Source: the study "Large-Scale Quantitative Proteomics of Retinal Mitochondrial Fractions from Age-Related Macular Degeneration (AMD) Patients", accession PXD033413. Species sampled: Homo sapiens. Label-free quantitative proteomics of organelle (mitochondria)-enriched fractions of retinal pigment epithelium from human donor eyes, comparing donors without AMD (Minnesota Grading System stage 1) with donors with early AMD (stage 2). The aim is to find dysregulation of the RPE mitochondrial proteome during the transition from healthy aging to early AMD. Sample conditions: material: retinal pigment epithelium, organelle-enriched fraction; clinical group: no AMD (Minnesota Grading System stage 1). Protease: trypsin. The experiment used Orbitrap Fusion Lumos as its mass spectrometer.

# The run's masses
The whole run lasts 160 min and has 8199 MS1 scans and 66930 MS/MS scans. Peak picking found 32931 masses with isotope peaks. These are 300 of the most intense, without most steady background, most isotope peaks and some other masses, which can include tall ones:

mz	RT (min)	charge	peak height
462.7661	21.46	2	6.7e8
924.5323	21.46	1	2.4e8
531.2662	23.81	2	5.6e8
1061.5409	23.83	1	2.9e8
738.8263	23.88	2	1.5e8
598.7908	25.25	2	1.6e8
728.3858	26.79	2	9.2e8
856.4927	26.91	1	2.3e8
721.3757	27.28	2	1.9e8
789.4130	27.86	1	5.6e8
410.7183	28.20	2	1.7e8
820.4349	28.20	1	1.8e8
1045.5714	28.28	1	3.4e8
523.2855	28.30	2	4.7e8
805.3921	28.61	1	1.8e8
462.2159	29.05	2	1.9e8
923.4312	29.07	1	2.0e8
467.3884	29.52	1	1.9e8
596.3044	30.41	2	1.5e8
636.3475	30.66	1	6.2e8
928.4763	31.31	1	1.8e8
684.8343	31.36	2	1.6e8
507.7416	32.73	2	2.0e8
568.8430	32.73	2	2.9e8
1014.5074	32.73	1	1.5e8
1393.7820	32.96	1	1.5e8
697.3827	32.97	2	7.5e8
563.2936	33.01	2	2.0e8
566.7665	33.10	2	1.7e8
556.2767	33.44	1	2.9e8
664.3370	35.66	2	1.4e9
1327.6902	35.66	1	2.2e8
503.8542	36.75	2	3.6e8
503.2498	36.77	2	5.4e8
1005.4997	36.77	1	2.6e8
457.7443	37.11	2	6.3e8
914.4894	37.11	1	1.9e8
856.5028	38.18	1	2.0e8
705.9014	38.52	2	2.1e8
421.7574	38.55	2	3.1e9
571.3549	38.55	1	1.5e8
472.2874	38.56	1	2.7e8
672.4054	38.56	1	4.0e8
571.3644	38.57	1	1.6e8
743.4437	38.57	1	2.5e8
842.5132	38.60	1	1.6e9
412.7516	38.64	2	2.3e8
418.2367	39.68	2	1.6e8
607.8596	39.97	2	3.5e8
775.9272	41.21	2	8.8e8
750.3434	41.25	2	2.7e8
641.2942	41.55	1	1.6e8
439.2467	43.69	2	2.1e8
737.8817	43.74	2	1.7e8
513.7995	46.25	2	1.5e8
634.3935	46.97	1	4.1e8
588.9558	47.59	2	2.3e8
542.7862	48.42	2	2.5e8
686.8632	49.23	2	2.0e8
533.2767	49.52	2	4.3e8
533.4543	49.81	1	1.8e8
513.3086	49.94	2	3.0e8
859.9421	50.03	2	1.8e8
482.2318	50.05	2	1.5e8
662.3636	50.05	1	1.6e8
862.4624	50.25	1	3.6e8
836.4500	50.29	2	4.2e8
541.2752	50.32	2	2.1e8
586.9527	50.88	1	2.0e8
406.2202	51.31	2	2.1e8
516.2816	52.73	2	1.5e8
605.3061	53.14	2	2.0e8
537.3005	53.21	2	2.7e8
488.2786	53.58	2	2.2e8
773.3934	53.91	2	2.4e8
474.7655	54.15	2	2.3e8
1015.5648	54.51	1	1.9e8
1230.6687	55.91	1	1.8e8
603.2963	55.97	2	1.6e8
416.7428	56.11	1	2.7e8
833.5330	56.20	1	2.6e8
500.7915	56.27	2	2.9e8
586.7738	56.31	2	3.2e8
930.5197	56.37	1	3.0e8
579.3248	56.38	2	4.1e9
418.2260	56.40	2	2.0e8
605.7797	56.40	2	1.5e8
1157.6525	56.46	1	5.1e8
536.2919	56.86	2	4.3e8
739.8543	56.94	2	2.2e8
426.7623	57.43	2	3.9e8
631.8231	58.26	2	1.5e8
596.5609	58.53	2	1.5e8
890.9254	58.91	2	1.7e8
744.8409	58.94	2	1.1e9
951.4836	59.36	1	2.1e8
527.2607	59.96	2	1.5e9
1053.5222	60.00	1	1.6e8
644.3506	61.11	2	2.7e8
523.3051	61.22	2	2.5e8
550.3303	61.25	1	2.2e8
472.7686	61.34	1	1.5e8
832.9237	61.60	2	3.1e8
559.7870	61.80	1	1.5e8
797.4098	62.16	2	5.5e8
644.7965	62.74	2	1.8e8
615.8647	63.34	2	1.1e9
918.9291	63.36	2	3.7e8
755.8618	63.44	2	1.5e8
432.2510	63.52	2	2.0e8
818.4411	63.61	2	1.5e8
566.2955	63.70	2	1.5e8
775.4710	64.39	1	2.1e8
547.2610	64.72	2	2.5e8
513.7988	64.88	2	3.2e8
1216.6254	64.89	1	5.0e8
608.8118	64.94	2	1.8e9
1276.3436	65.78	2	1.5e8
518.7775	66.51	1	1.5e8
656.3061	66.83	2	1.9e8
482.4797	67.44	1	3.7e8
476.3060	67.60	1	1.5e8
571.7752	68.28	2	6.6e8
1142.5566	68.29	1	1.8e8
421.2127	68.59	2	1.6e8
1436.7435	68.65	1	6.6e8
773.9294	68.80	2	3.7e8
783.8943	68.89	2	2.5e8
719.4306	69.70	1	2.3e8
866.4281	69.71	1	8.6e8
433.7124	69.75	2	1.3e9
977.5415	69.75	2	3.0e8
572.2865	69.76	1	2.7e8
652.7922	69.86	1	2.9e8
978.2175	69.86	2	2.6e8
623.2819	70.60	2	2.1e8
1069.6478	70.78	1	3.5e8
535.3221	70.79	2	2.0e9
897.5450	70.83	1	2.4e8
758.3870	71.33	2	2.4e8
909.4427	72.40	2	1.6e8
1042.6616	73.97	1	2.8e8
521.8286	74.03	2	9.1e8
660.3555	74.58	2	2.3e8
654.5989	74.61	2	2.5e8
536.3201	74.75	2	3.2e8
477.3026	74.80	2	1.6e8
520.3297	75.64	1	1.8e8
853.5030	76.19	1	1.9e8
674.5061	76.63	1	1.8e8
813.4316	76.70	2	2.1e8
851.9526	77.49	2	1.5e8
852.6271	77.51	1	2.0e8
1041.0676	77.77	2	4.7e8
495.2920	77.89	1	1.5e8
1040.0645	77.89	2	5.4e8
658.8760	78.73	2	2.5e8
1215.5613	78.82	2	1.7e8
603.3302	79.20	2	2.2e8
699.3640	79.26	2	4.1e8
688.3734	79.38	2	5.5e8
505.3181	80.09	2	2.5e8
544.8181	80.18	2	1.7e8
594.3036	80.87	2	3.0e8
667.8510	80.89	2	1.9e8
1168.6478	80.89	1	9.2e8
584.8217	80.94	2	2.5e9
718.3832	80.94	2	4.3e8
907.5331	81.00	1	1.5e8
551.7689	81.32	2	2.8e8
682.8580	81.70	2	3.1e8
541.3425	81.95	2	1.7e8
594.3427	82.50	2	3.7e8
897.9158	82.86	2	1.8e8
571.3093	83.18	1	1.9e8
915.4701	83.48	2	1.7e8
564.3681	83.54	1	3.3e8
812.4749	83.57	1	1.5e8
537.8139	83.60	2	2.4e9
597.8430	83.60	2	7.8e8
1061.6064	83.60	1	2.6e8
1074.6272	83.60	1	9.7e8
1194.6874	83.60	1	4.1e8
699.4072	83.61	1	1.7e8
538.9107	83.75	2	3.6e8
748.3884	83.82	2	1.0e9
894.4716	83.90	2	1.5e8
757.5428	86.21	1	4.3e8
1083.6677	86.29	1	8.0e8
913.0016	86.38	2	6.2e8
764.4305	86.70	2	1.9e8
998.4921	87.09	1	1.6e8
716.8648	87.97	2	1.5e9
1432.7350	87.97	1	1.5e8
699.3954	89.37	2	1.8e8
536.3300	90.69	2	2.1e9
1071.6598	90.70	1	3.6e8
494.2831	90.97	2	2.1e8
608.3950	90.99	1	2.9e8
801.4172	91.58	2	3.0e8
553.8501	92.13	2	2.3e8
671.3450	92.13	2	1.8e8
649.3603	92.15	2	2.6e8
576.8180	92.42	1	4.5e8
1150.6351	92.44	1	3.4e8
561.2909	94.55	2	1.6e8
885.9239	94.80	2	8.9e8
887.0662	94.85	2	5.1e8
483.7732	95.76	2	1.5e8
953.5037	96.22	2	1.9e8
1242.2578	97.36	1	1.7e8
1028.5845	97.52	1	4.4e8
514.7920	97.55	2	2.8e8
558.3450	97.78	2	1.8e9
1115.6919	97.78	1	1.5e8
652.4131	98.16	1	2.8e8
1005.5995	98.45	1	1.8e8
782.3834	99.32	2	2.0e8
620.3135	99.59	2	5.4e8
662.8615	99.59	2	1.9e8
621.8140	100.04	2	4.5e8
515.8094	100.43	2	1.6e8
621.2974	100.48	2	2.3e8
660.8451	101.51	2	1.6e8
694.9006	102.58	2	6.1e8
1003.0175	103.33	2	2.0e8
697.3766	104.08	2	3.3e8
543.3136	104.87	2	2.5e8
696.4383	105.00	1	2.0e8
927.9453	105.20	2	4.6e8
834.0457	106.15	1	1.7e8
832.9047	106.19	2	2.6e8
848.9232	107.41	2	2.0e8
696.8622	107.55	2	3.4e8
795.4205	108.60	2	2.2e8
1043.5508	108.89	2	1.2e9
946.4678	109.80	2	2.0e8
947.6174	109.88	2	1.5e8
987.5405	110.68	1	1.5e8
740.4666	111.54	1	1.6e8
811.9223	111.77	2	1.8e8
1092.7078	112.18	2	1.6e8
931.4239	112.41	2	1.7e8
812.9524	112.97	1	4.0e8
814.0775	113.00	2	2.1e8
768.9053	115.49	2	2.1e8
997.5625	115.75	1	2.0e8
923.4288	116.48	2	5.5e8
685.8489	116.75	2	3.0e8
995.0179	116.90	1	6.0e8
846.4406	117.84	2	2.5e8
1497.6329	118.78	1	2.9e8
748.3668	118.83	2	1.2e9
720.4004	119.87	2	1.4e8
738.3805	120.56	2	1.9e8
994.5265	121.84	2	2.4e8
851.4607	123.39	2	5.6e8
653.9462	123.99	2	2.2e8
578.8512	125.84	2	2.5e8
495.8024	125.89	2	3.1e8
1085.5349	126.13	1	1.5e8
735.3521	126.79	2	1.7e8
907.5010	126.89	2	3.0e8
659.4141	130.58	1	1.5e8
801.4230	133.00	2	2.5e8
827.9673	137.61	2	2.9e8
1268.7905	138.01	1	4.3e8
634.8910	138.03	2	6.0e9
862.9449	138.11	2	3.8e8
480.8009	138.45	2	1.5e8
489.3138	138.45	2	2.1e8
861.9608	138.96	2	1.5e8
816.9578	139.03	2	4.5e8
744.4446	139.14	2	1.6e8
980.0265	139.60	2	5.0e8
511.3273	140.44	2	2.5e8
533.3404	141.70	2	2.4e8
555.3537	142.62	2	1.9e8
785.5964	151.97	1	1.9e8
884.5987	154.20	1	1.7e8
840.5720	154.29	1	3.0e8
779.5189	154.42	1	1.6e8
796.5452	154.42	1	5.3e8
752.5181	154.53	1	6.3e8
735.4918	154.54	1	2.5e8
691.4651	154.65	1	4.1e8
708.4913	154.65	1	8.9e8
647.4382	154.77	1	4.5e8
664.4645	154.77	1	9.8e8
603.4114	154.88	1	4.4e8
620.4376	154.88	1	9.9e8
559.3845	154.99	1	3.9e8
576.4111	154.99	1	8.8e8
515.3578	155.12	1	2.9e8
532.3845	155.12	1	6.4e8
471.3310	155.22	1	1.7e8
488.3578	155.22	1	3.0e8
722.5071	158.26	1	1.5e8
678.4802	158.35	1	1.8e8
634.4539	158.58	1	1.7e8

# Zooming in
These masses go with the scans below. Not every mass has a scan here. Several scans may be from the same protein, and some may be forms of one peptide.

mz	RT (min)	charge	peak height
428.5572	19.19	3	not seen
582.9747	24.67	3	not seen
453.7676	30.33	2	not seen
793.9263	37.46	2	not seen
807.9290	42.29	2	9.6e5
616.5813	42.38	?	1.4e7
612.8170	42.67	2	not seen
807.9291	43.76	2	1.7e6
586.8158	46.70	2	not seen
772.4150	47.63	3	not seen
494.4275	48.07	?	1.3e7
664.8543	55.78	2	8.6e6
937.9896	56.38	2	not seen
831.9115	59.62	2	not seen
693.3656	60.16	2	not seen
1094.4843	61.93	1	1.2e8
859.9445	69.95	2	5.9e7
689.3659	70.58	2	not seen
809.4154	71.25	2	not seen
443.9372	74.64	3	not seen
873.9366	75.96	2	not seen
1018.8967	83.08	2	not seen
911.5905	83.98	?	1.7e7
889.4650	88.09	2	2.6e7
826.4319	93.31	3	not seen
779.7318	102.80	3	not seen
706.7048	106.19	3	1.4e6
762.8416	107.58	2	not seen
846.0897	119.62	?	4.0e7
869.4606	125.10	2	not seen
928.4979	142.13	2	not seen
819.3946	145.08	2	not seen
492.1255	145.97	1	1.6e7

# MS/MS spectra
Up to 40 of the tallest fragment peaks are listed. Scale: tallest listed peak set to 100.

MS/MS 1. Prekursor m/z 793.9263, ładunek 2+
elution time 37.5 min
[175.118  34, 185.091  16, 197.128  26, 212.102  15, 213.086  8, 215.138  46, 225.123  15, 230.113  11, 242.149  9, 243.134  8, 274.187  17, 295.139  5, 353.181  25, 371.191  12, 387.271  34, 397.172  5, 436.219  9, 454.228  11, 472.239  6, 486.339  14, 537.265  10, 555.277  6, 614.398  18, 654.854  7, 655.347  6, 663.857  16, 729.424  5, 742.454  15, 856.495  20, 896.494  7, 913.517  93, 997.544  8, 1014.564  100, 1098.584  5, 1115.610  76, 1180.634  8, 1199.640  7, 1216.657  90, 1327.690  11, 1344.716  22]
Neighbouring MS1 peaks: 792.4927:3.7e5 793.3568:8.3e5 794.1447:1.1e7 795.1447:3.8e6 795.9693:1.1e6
Proposed peptide: EIQTTTGNQQVLVR
Confidence in the match: 99%
Marked peaks: 175.12 = y1; 212.10 = int(QT-H2O); 215.14 = a2; 225.12 = b2-H2O; 230.11 = int(QT); 242.15 = int(IQ); 243.13 = b2; 274.19 = y2; 353.18 = b3-H2O; 371.19 = b3; 387.27 = y3; 454.23 = b4-H2O; 472.24 = b4; 486.34 = y4; 555.28 = b5-H2O; 614.40 = y5; 663.86 = y12-H2O(2+); 742.45 = y6; 856.50 = y7; 896.49 = y8-NH3; 913.52 = y8; 997.54 = y9-NH3; 1014.56 = y9; 1098.58 = y10-NH3; 1115.61 = y10; 1199.64 = y11-NH3; 1216.66 = y11; 1327.69 = y12-NH3; 1344.72 = y12

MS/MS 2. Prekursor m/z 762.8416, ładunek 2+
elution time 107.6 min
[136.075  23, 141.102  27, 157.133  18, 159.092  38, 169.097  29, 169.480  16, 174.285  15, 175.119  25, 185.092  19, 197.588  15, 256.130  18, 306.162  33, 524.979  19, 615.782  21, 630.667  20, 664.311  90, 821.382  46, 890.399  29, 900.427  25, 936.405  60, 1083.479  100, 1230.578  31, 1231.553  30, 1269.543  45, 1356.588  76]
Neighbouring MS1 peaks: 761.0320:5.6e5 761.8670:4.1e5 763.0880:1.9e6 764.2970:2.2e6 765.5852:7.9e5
Proposed peptide: APSWFDTGLS[+27.9949]EMR
Confidence in the match: 60%
Competing matches: APSWFDT[+27.9949]GLSEMR, 25%
Marked peaks (best match): 141.10 = a2; 159.09 = immonium W; 169.10 = b2; 175.12 = y1; 185.09 = int(PS); 256.13 = b3; 306.16 = y2; 821.38 = y7; 936.41 = y8; 1083.48 = y9; 1269.54 = y10; 1356.59 = y11

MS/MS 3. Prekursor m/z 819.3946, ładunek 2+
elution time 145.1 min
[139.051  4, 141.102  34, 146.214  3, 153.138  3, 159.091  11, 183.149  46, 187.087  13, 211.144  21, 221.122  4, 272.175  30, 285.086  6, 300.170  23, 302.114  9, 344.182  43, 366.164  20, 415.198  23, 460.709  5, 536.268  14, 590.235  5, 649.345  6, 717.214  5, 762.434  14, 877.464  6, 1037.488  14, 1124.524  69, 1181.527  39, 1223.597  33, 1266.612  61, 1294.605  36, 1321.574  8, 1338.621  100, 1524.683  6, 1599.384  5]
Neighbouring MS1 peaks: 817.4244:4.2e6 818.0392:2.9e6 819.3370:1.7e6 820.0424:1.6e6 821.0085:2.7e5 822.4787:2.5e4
Proposed peptide: no reliable match

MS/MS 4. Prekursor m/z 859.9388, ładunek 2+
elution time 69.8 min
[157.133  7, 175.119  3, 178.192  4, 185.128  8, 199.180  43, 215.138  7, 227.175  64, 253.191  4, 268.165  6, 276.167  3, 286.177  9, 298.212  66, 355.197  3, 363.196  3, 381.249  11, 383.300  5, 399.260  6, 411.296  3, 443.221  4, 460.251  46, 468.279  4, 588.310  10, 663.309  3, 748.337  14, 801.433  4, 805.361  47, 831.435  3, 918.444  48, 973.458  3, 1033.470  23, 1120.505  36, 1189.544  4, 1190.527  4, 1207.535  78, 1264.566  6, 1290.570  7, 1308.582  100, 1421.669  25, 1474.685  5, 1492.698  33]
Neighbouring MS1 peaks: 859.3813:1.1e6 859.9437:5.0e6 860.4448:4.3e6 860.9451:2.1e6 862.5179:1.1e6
Proposed peptide: LLALTSSDLGC[+57.0215]QPSRT
Confidence in the match: 99%
Marked peaks: 157.13 = int(LA-CO); 185.13 = int(LA); 199.18 = a2; 215.14 = int(LT); 227.18 = b2; 268.17 = int(ALT-H2O); 276.17 = y2; 286.18 = int(ALT); 298.21 = b3; 363.20 = y3; 383.30 = a4; 399.26 = int(LALT); 411.30 = b4; 443.22 = y4-NH3; 460.25 = y4; 588.31 = y5; 748.34 = y6; 801.43 = b8; 805.36 = y7; 918.44 = y8; 1033.47 = y9; 1120.51 = y10; 1207.54 = y11; 1290.57 = y12-H2O; 1308.58 = y12; 1421.67 = y13; 1474.69 = y14-H2O; 1492.70 = y14

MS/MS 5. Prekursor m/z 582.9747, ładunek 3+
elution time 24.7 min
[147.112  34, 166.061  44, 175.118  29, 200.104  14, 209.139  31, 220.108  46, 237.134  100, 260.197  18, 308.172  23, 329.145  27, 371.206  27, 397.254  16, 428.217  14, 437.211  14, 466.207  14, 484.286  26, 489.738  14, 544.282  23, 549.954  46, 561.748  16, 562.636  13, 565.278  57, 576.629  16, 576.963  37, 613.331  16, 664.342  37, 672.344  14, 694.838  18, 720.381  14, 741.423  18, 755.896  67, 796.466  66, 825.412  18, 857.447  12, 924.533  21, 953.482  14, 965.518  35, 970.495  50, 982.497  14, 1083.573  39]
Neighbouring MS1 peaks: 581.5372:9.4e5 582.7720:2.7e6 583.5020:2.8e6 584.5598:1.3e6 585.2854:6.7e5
Proposed peptide: VHAEQVLNDKESHIK
Confidence in the match: 99%
Marked peaks: 147.11 = y1; 209.14 = a2; 237.13 = b2; 260.20 = y2; 308.17 = b3; 329.15 = int(AEQ); 397.25 = y3; 428.22 = int(AEQV); 437.21 = b4; 466.21 = int(HAEQ); 484.29 = y4; 549.95 = y14(3+); 565.28 = b5; 576.96 = prec-H2O(3+); 613.33 = y5; 664.34 = b6; 720.38 = y12(2+); 741.42 = y6; 755.90 = y13(2+); 953.48 = y8-NH3; 970.50 = y8; 1083.57 = y9

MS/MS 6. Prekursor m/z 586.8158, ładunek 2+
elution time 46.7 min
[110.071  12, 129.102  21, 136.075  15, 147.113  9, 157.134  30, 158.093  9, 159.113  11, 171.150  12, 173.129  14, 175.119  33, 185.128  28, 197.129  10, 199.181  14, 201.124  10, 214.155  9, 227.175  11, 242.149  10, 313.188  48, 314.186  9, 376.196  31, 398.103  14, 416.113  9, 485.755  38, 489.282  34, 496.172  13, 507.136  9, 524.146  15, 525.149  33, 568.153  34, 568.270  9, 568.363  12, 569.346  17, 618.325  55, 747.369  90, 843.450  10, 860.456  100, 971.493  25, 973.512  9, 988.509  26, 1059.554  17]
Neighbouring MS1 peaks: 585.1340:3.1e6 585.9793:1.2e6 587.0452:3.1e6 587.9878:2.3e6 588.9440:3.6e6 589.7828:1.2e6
Proposed peptide: LAQLEELSNR
Confidence in the match: 99%
Marked peaks: 157.13 = a2; 158.09 = y1-NH3; 173.13 = int(LS-CO); 175.12 = y1; 185.13 = b2; 201.12 = int(LS); 214.16 = int(QL-CO); 242.15 = int(QL); 313.19 = b3; 376.20 = y3; 485.76 = y8-H2O(2+); 489.28 = y4; 618.33 = y5; 747.37 = y6; 860.46 = y7; 971.49 = y8-NH3; 988.51 = y8; 1059.55 = y9

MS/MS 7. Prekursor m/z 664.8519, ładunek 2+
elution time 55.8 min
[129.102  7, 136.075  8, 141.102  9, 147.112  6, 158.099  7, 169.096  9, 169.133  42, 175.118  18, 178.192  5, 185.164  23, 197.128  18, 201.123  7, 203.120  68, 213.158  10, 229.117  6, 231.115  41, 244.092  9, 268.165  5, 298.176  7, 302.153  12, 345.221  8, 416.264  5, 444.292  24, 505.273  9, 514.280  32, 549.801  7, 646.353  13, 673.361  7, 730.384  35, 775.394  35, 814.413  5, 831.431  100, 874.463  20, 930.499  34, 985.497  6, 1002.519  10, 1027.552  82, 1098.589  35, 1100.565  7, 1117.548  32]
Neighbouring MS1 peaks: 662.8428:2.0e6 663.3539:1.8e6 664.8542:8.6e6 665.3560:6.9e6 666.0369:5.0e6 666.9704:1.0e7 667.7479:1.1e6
Proposed peptide: MVAPVTGNDVGIR
Confidence in the match: 99%
Marked peaks: 141.10 = int(AP-CO); 169.10 = int(AP); 169.13 = int(PV-CO); 175.12 = y1; 197.13 = int(PV); 201.12 = int(VT); 203.12 = a2; 231.12 = b2; 268.17 = int(VAP); 298.18 = int(PVT); 302.15 = b3; 345.22 = y3; 444.29 = y4; 505.27 = y10-H2O(2+); 514.28 = y10(2+); 549.80 = y11(2+); 673.36 = y6; 730.38 = y7; 831.43 = y8; 930.50 = y9; 1027.55 = y10; 1098.59 = y11

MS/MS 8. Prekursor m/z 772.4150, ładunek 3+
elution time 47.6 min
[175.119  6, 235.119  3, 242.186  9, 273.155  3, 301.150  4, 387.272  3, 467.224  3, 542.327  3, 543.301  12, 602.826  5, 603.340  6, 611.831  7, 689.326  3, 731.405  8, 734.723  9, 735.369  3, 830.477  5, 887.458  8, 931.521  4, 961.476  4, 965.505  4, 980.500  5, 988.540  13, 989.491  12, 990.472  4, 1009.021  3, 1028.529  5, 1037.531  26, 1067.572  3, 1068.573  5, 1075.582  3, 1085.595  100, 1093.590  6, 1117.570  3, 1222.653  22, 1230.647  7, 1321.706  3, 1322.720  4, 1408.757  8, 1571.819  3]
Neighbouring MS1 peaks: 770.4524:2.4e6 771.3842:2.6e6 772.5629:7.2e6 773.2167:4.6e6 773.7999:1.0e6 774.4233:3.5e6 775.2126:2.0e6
Proposed peptide: LKGSGVTTYSVHPGTVQSELVR
Confidence in the match: 99%
Marked peaks: 175.12 = y1; 235.12 = int(HP); 242.19 = b2; 273.16 = int(KGS); 301.15 = int(GSGV); 387.27 = y3; 542.33 = b6; 543.30 = y10(2+); 602.83 = y11-H2O(2+); 603.34 = y5; 611.83 = y11(2+); 731.41 = y6; 734.72 = y21(3+); 830.48 = y7; 887.46 = y16(2+); 931.52 = y8; 965.51 = y18(2+); 988.54 = y9; 1009.02 = y19(2+); 1028.53 = y20-H2O(2+); 1037.53 = y20(2+); 1068.57 = y10-NH3; 1075.58 = b11-H2O; 1085.60 = y10; 1093.59 = b11; 1222.65 = y11; 1230.65 = b12; 1408.76 = y13; 1571.82 = y14

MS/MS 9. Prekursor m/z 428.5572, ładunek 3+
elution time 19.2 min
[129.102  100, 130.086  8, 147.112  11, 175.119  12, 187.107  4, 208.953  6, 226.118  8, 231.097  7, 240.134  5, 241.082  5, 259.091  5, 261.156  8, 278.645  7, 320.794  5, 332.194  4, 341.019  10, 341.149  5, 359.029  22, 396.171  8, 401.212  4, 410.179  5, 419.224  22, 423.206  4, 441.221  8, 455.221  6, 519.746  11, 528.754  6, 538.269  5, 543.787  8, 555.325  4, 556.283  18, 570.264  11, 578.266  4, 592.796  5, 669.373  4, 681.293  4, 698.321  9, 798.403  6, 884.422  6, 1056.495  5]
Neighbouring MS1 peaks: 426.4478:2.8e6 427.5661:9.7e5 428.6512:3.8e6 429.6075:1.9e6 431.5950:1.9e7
Proposed peptide: VKEEEIHSANK
Confidence in the match: 99%
Marked peaks: 129.10 = y1-H2O; 130.09 = y1-NH3; 147.11 = y1; 261.16 = y2; 278.65 = y5(2+); 332.19 = y3; 401.21 = y4-H2O; 410.18 = int(HSAN); 419.22 = y4; 455.22 = y8-H2O(2+); 519.75 = y9-H2O(2+); 528.75 = y9(2+); 538.27 = y5-H2O; 556.28 = y5; 592.80 = y10(2+); 669.37 = y6; 798.40 = y7; 1056.50 = y9

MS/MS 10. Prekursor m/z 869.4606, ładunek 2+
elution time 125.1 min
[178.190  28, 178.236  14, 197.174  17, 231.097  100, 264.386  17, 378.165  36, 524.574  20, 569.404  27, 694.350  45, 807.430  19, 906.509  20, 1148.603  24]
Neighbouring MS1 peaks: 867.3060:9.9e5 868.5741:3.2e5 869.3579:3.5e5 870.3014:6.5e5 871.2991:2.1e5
Proposed peptide: IDTHNIIVNQLVFPD
Confidence in the match: 90%
Marked peaks: 231.10 = y2; 378.17 = y3; 694.35 = b6; 807.43 = b7; 906.51 = b8; 1148.60 = b10

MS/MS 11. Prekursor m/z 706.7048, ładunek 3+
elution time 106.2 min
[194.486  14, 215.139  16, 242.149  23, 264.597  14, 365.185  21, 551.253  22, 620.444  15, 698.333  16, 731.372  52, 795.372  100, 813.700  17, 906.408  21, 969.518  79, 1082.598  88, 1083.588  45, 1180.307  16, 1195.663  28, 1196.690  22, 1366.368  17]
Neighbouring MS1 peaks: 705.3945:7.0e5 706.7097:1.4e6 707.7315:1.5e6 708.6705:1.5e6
Proposed peptide: KGPNVVGPYGLLQPFADAM[+15.9949]K
Confidence in the match: 90%
Marked peaks: 242.15 = int(LQ); 365.19 = y3; 551.25 = y5; 731.37 = y7-CH4SO; 795.37 = y7; 906.41 = y8-NH3; 969.52 = b10; 1082.60 = b11

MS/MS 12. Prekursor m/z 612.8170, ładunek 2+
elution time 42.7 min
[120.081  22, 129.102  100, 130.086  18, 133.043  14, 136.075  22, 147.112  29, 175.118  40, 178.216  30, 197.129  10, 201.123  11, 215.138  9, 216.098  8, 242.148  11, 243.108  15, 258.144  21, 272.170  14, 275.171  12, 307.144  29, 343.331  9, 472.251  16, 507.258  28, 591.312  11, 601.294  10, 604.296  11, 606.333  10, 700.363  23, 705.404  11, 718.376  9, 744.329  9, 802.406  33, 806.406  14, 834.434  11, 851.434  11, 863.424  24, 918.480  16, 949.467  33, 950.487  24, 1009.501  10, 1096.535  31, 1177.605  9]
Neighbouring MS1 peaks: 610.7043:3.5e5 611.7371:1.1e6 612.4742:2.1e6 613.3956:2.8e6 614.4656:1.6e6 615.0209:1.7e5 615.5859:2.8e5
Proposed peptide: KFDEVVSLC[+57.0215]K
Confidence in the match: 99%
Marked peaks: 120.08 = immonium F; 129.10 = y1-H2O; 130.09 = y1-NH3; 133.04 = immonium C(cam); 147.11 = y1; 307.14 = y2; 507.26 = y4; 601.29 = b5-H2O; 604.30 = prec-NH3(2+); 606.33 = y5; 700.36 = b6-H2O; 705.40 = y6; 718.38 = b6; 834.43 = y7; 918.48 = b8; 949.47 = y8; 1096.54 = y9

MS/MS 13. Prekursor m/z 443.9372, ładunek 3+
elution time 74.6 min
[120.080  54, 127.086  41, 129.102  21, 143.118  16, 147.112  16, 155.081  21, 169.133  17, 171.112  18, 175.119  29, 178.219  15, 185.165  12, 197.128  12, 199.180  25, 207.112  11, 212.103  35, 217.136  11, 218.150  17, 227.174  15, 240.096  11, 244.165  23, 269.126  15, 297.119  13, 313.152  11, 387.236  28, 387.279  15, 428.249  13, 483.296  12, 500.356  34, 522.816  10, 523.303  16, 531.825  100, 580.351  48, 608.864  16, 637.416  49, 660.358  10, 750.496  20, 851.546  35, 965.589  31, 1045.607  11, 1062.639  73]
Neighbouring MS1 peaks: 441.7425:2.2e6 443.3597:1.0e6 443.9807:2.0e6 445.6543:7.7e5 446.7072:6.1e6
Proposed peptide: LGPPNTLHLLVR
Confidence in the match: 99%
Marked peaks: 127.09 = int(GP-CO); 143.12 = a2; 155.08 = int(GP); 171.11 = b2; 175.12 = y1; 199.18 = int(LL-CO); 212.10 = int(PN); 227.17 = int(LL); 313.15 = int(PNT); 387.24 = y10(3+); 483.30 = y8(2+); 500.36 = y4; 522.82 = y9-H2O(2+); 531.83 = y9(2+); 580.35 = y10(2+); 608.86 = y11(2+); 637.42 = y5; 750.50 = y6; 851.55 = y7; 965.59 = y8; 1045.61 = y9-NH3; 1062.64 = y9

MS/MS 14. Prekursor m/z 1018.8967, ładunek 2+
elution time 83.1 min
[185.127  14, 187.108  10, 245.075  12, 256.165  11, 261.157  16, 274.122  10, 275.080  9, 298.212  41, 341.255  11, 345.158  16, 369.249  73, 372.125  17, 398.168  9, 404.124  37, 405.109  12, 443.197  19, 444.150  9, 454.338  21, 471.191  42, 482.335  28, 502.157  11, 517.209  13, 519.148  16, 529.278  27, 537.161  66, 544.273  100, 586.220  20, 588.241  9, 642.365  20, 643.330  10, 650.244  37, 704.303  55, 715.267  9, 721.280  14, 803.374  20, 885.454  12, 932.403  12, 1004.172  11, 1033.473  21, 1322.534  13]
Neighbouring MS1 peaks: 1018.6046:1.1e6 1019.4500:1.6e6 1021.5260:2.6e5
Proposed peptide: C[+39.9949]LDVDEC[+57.0215]ETEVC[+57.0215]PGENK
Confidence in the match: 70%
Marked peaks: 261.16 = y2; 372.13 = b3; 398.17 = int(PGEN); 405.11 = int(DEC[+57.0215]); 443.20 = a4; 471.19 = b4; 544.27 = y5; 586.22 = b5; 704.30 = y6; 715.27 = b6; 803.37 = y7; 932.40 = y8; 1033.47 = y9; 1322.53 = y11

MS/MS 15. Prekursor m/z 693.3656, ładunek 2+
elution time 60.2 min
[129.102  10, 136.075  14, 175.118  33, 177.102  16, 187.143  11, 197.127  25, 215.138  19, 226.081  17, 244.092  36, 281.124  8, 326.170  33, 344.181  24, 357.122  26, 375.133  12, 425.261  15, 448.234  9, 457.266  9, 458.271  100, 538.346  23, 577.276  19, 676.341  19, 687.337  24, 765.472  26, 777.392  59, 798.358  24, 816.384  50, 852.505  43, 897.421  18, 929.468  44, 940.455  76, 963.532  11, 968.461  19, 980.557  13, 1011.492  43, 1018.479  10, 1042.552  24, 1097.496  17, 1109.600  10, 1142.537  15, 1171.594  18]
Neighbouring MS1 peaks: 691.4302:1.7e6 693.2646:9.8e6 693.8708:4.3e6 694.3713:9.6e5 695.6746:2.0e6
Proposed peptide: LTELLENDPSVR
Confidence in the match: 99%
Marked peaks: 175.12 = y1; 187.14 = a2; 197.13 = b2-H2O; 215.14 = b2; 226.08 = int(EN-H2O); 244.09 = int(EN); 326.17 = b3-H2O; 344.18 = b3; 457.27 = b4; 458.27 = y4; 687.34 = y6; 816.38 = y7; 929.47 = y8; 1042.55 = y9; 1171.59 = y10
Further peaks fit a co-eluting peptide: GFGVDHGQVAEQSAGVLHLR [z=3] - 425.26 = y3; 538.35 = y4; 765.47 = y7; 852.51 = y8; 897.42 = b9; 968.46 = b10; 980.56 = y9; 1097.50 = b11; 1109.60 = y10

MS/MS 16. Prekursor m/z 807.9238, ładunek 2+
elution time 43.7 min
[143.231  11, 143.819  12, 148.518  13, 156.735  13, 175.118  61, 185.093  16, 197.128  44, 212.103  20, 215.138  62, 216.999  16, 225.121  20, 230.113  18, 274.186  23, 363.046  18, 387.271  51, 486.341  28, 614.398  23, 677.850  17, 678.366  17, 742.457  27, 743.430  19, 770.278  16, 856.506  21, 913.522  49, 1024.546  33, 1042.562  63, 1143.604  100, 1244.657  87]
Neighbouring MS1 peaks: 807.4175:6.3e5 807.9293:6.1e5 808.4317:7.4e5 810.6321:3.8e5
Compared with scan 1, the neutral mass is about 28.00 Da heavier. Shared peaks include that scan's y1, y2, y3, y4, y5, y6, y7 and y8. Moved by the same mass: scan 1's y9 to 1042.56, y10 to 1143.60, y11 to 1244.66.
Proposed peptide: EIQTTT[+27.9949]GNQQVLVR
Confidence in the match: 90%
Marked peaks: 175.12 = y1; 212.10 = int(QT-H2O); 215.14 = a2; 225.12 = b2-H2O; 230.11 = int(QT); 274.19 = y2; 387.27 = y3; 486.34 = y4; 614.40 = y5; 677.85 = y12-H2O(2+); 742.46 = y6; 856.51 = y7; 913.52 = y8; 1024.55 = y9-H2O; 1042.56 = y9; 1143.60 = y10; 1244.66 = y11

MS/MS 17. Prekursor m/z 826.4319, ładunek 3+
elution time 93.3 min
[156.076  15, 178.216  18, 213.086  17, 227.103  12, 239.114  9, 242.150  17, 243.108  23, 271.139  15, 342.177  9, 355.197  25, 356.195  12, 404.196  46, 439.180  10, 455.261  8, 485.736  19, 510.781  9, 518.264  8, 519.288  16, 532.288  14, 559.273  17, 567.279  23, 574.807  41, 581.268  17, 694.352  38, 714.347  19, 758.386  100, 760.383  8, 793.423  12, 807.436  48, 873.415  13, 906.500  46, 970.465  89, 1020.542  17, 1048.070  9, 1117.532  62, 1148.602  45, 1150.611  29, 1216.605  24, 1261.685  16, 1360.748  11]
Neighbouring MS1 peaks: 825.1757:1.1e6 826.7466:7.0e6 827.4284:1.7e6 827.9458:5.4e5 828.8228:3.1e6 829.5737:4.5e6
Against scan 10, this peptide measures about 739.37 Da heavier. Shared peaks include that scan's b6, b7, b8 and b10. Shifted by that mass: that scan's y2 to 970.47 (y8 here), y3 to 1117.53 (y9 here).
Proposed peptide: IDTHNIIVNQLVFPDPEKPC[+57.0215]K
Confidence in the match: 99%
Marked peaks: 213.09 = int(PD); 227.10 = int(PE); 239.11 = int(TH); 242.15 = int(QL); 243.11 = int(NQ); 342.18 = int(VNQ); 355.20 = int(PEK); 356.20 = int(NQL); 404.20 = y3; 439.18 = int(PDPE); 455.26 = int(IVNQ); 485.74 = y8(2+); 510.78 = b9(2+); 532.29 = y4; 559.27 = y9(2+); 567.28 = int(PDPEK); 574.81 = b10(2+); 581.27 = b5; 694.35 = b6; 758.39 = y6; 807.44 = b7; 873.42 = y7; 906.50 = b8; 970.47 = y8; 1020.54 = b9; 1117.53 = y9; 1148.60 = b10; 1216.61 = y10; 1261.69 = b11; 1360.75 = b12

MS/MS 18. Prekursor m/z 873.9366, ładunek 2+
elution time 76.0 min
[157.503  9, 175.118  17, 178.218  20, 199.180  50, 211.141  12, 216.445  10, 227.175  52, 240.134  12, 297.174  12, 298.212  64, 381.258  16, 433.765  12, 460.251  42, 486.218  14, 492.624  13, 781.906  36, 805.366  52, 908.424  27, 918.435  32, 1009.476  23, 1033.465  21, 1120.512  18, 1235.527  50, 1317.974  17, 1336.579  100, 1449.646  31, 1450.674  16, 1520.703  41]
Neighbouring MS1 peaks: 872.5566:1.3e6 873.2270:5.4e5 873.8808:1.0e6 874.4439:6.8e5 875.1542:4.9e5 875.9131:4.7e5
Against scan 4, the neutral mass is about 28.00 Da heavier. Recurring here: that scan's b2, b3, y4, y7, y8, y9 and y10. Shifted by that mass: scan 4's y11 to 1235.53, y12 to 1336.58, y13 to 1449.65, y14 to 1520.70.
Proposed peptide: LLALTS[+27.9949]SDLGC[+57.0215]QPSRT
Confidence in the match: 85%
Marked peaks: 199.18 = a2; 227.18 = b2; 298.21 = b3; 460.25 = y4; 805.37 = y7; 918.44 = y8; 1033.47 = y9; 1120.51 = y10; 1235.53 = y11; 1336.58 = y12; 1449.65 = y13; 1520.70 = y14

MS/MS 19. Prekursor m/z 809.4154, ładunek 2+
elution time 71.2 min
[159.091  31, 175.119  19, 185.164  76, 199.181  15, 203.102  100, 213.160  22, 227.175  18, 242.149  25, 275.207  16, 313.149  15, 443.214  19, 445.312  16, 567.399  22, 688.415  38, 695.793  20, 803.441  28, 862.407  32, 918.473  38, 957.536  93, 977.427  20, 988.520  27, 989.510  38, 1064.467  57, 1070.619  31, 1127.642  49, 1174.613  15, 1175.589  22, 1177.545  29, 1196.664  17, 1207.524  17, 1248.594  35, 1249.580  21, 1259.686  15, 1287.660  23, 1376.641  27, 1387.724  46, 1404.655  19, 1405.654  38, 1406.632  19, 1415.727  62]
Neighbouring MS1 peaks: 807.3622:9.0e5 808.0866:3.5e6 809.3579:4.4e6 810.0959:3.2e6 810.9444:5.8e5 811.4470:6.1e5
Proposed peptide: RLLALTSSDLGC[+57.0215]QPS
Confidence in the match: 90%
Marked peaks: 203.10 = y2; 313.15 = y3-H2O; 567.40 = b5; 957.54 = b9; 1070.62 = b10; 1127.64 = b11; 1287.66 = b12; 1415.73 = b13

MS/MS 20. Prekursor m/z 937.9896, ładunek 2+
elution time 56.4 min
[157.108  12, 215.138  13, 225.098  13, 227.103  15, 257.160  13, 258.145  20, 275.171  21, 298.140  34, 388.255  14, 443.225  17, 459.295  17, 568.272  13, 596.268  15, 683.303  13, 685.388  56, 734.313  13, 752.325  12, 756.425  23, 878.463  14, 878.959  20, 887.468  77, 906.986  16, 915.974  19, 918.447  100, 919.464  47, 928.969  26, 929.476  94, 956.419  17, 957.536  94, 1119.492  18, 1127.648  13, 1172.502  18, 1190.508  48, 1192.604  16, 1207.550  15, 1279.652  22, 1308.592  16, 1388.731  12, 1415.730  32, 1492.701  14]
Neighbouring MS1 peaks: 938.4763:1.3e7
Relative to scan 4, this peptide measures about 156.10 Da heavier. Shared peaks include that scan's y8, y11, y12 and y14. Moved by the same mass: scan 4's b8 to 957.54 (b9 here).
Proposed peptide: RLLALTSSDLGC[+57.0215]QPSRT
Confidence in the match: 90%
Marked peaks: 215.14 = int(LT); 443.23 = y4-NH3; 878.46 = b16(2+); 878.96 = b16(2+) M+1; 918.45 = y8; 929.48 = prec-NH3(2+); 957.54 = b9; 1127.65 = b11; 1190.51 = y11-NH3; 1207.55 = y11; 1308.59 = y12; 1415.73 = b13; 1492.70 = y14
Further peaks fit a co-eluting peptide: ELESHSSWYAPEALQK [z=2] - 275.17 = y2; 388.26 = y3; 459.30 = y4; 596.27 = b5; 683.30 = b6; 685.39 = y6; 756.43 = y7; 1192.60 = y10

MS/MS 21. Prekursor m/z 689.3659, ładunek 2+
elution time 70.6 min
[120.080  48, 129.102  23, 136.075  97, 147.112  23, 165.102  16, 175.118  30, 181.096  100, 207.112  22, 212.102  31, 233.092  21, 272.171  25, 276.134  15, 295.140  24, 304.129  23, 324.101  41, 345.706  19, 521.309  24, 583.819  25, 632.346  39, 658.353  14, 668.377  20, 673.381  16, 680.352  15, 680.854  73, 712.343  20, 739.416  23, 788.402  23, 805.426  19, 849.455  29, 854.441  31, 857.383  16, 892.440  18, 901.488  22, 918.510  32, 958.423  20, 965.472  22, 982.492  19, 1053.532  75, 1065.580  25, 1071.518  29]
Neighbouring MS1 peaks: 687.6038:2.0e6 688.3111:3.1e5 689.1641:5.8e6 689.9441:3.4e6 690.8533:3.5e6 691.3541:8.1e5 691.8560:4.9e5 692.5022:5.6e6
Proposed peptide: NPTFLDYVRPR
Confidence in the match: 99%
Marked peaks: 120.08 = immonium F; 136.08 = immonium Y; 175.12 = y1; 212.10 = b2; 272.17 = y2; 295.14 = b3-H2O; 345.71 = y5(2+); 583.82 = y9(2+); 632.35 = y10(2+); 673.38 = y5-NH3; 680.35 = prec-H2O(2+); 680.85 = prec-NH3(2+); 788.40 = y6-NH3; 805.43 = y6; 901.49 = y7-NH3; 918.51 = y7; 1065.58 = y8

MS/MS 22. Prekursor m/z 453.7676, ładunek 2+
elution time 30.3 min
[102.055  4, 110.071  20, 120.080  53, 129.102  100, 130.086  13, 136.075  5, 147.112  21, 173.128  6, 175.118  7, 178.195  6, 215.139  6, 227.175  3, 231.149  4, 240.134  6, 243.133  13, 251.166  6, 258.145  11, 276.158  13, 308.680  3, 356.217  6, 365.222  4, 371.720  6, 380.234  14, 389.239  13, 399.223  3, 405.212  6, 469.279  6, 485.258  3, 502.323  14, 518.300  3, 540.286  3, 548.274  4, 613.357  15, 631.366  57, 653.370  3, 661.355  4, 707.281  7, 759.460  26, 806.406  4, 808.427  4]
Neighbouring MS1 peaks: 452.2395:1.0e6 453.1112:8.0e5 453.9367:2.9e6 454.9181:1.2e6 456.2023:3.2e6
Proposed peptide: FKELLEK
Confidence in the match: 35%
Competing matches: KFELLEK, 35%
Marked peaks (best match): 102.06 = immonium E; 120.08 = immonium F; 129.10 = y1-H2O; 130.09 = y1-NH3; 147.11 = y1; 215.14 = int(EL-CO); 227.18 = int(LL); 243.13 = int(EL); 258.15 = y2-H2O; 276.16 = y2; 356.22 = int(ELL); 371.72 = y6-NH3(2+); 380.23 = y6(2+); 389.24 = y3; 405.21 = b3; 485.26 = int(ELLE); 502.32 = y4; 518.30 = b4; 613.36 = y5-H2O; 631.37 = y5; 759.46 = y6

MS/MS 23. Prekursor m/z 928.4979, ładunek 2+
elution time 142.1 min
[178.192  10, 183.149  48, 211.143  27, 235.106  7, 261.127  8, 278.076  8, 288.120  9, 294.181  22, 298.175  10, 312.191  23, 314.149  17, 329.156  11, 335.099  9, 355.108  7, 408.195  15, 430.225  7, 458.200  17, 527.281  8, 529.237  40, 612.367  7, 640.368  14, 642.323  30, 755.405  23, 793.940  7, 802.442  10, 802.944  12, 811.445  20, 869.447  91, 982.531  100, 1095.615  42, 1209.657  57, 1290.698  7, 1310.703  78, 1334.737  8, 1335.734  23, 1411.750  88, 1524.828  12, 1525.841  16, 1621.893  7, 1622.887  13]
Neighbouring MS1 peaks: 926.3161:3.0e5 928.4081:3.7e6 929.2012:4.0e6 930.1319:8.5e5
Proposed peptide: FSPLTTNLINLLAEN[-17.0265]GR
Confidence in the match: 70%
Marked peaks: 183.15 = int(PL-CO); 211.14 = int(PL); 235.11 = b2; 294.18 = int(PLT-H2O); 298.18 = int(SPL); 312.19 = int(PLT); 314.15 = b3-H2O; 329.16 = y3; 458.20 = y4; 527.28 = int(PLTTN); 529.24 = y5; 640.37 = int(PLTTNL); 642.32 = y6; 755.41 = y7; 802.44 = y15-H2O(2+); 802.94 = y15-NH3(2+); 811.45 = y15(2+); 869.45 = y8; 982.53 = y9; 1095.62 = y10; 1209.66 = y11; 1310.70 = y12; 1411.75 = y13; 1524.83 = y14; 1525.84 = y14 M+1; 1621.89 = y15; 1622.89 = y15 M+1

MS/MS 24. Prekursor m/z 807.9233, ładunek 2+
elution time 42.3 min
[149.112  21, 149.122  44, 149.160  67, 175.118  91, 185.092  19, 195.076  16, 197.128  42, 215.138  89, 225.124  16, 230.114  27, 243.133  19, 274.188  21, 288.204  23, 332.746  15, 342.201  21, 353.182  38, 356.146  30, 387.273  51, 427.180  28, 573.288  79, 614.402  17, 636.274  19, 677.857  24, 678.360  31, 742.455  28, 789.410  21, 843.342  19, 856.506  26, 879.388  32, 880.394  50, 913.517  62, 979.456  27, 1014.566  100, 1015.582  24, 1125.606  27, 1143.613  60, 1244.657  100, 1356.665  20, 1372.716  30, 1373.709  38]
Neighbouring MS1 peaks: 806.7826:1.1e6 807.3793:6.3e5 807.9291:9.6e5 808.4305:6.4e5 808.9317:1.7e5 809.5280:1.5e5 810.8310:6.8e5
Same precursor as scan 16. A modification may sit on another residue here, which would move the fragments between the two sites. Recurring here: scan 16's y2, y3, y5, y6, y7, y8, y10 and y11.
Proposed peptide: EIQTT[+27.9949]TGNQQVLVR
Confidence in the match: 90%
Marked peaks: 175.12 = y1; 215.14 = a2; 225.12 = b2-H2O; 230.11 = int(QT); 243.13 = b2; 274.19 = y2; 353.18 = b3-H2O; 387.27 = y3; 614.40 = y5; 677.86 = y12-H2O(2+); 678.36 = y12-NH3(2+); 742.46 = y6; 856.51 = y7; 913.52 = y8; 1014.57 = y9; 1125.61 = y10-H2O; 1143.61 = y10; 1244.66 = y11; 1372.72 = y12; 1373.71 = y12 M+1

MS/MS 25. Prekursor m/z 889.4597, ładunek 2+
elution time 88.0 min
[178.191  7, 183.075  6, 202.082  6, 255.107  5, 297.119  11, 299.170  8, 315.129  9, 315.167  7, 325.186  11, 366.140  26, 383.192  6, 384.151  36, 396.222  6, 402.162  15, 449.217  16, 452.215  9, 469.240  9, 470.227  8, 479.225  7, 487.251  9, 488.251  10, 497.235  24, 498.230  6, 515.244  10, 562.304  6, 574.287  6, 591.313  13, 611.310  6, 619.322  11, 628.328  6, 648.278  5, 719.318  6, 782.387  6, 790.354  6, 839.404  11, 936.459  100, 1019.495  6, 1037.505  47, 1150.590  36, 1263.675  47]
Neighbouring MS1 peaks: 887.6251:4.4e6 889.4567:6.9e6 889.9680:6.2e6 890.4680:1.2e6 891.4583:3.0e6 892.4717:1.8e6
Proposed peptide: EANSIIITPGYGLC[+57.0215]AAK
Confidence in the match: 99%
Marked peaks: 183.08 = b2-H2O; 202.08 = int(NS); 297.12 = b3-H2O; 315.13 = b3; 315.17 = int(NSI); 384.15 = b4-H2O; 402.16 = b4; 449.22 = y4; 487.25 = a5; 488.25 = int(PGYGL); 497.24 = b5-H2O; 515.24 = b5; 562.30 = y5; 619.32 = y6; 628.33 = b6; 648.28 = int(PGYGLC[+57.0215]); 782.39 = y7; 839.40 = y8; 936.46 = y9; 1019.50 = y10-H2O; 1037.51 = y10; 1150.59 = y11; 1263.68 = y12

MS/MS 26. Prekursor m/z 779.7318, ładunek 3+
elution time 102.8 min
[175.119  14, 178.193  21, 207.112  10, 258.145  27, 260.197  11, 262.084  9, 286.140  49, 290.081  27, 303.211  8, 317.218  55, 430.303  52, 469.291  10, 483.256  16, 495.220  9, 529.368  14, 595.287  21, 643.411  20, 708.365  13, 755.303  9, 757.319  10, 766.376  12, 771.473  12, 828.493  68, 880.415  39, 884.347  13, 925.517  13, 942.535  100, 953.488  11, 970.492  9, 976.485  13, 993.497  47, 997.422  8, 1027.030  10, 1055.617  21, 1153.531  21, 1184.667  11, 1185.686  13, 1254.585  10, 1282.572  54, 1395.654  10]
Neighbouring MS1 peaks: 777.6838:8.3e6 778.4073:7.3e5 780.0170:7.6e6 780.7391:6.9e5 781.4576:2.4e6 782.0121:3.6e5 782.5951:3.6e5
Proposed peptide: N[+0.9840]GLLTEHNIC[+57.0215]EINGQNVIGLK
Confidence in the match: 99%
Marked peaks: 258.15 = a3; 260.20 = y2; 262.08 = int(C[+57.0215]E-CO); 286.14 = b3; 290.08 = int(C[+57.0215]E); 317.22 = y3; 430.30 = y4; 529.37 = y5; 643.41 = y6; 766.38 = b7; 771.47 = y7; 828.49 = y8; 880.42 = b8; 925.52 = y9-NH3; 942.54 = y9; 993.50 = b9; 1055.62 = y10; 1153.53 = b10; 1184.67 = y11; 1254.59 = a11; 1282.57 = b11; 1395.65 = b12

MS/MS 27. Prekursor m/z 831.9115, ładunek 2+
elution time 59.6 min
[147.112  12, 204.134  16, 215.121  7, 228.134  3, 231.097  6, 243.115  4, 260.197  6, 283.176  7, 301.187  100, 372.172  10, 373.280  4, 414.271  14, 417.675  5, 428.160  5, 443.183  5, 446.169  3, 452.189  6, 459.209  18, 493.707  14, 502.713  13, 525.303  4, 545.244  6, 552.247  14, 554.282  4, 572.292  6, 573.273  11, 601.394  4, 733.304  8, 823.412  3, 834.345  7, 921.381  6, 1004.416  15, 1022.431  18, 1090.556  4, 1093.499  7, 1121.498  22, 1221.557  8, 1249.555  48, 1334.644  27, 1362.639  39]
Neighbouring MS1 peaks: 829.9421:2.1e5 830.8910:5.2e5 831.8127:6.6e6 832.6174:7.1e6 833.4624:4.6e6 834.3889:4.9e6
Proposed peptide: M[+15.9949]LS[-18.0106]SGVC[+57.0215]TSTVQLPGK
Confidence in the match: 40%
Competing matches: M[+15.9949]LSS[-18.0106]GVC[+57.0215]TSTVQLPGK, 40%
Marked peaks (best match): 147.11 = y1; 204.13 = y2; 228.13 = int(VQ); 243.12 = b2-H2O; 283.18 = y3-H2O; 301.19 = y3; 414.27 = y4; 525.30 = y5-NH3; 573.27 = b6; 733.30 = b7; 834.35 = b8; 921.38 = b9; 1004.42 = b10-H2O; 1022.43 = b10; 1090.56 = y10; 1093.50 = a11; 1121.50 = b11; 1221.56 = a12; 1249.56 = b12; 1334.64 = a13; 1362.64 = b13

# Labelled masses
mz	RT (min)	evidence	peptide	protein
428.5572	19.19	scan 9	VKEEEIHSANK	ARHGEF10L
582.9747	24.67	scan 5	VHAEQVLNDKESHIK	MIA2
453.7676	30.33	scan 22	FKELLEK (only a guess)	-
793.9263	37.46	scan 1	EIQTTTGNQQVLVR	RDH11
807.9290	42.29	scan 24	EIQTT[+27.9949]TGNQQVLVR	RDH11
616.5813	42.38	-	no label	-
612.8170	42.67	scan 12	KFDEVVSLC[+57.0215]K	PIGN
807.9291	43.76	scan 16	EIQTTT[+27.9949]GNQQVLVR	RDH11
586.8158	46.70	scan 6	LAQLEELSNR	TRPM1
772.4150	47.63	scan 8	LKGSGVTTYSVHPGTVQSELVR	RDH11
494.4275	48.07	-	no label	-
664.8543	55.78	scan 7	MVAPVTGNDVGIR	SDCBP
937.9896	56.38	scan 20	RLLALTSSDLGC[+57.0215]QPSRT	TMEM192
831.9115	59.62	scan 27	M[+15.9949]LS[-18.0106]SGVC[+57.0215]TSTVQLPGK (site uncertain)	RDH11
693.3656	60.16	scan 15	LTELLENDPSVR	SLC30A9
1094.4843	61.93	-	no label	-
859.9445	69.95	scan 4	LLALTSSDLGC[+57.0215]QPSRT	TMEM192
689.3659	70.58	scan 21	NPTFLDYVRPR	SOAT1
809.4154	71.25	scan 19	RLLALTSSDLGC[+57.0215]QPS	TMEM192
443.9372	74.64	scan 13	LGPPNTLHLLVR	TRPM1
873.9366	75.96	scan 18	LLALTS[+27.9949]SDLGC[+57.0215]QPSRT	TMEM192
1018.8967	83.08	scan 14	C[+39.9949]LDVDEC[+57.0215]ETEVC[+57.0215]PGENK (uncertain)	CRELD1, if the peptide is right
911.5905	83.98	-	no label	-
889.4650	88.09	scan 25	EANSIIITPGYGLC[+57.0215]AAK	NNT
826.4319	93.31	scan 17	IDTHNIIVNQLVFPDPEKPC[+57.0215]K	GET3
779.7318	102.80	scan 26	N[+0.9840]GLLTEHNIC[+57.0215]EINGQNVIGLK	SDCBP
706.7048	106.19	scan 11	KGPNVVGPYGLLQPFADAM[+15.9949]K	MT-ND1
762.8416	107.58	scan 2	APSWFDTGLS[+27.9949]EMR (site uncertain)	CRYAB
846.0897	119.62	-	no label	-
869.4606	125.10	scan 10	IDTHNIIVNQLVFPD	GET3
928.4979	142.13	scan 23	FSPLTTNLINLLAEN[-17.0265]GR (uncertain)	ATP5PO, if the peptide is right
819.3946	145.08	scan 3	no label	-
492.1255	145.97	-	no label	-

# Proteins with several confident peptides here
- Scans 1, 8, 16, 24 and 27: 3 peptides of Retinol dehydrogenase 11 (RDH11, Q8TC12). These scans cover residues 27-42, 84-97 and 220-241 of its 318 residues.
- Scans 4, 18, 19 and 20: 3 peptides of Transmembrane protein 192 (TMEM192, Q8IY95). These scans cover residues 255-271 of its 271 residues.
- Scans 6 and 13: 2 peptides of Transient receptor potential cation channel subfamily M member 1 (TRPM1, Q7Z4N2). These scans cover residues 504-515 and 1217-1226 of its 1603 residues.
- Scans 7 and 26: 2 peptides of Syntenin-1 (SDCBP, O00560). These scans cover residues 92-104 and 230-250 of its 298 residues.
- Scans 10 and 17: 2 peptides of ATPase GET3 (GET3, O43681). These scans cover residues 270-290 of its 348 residues.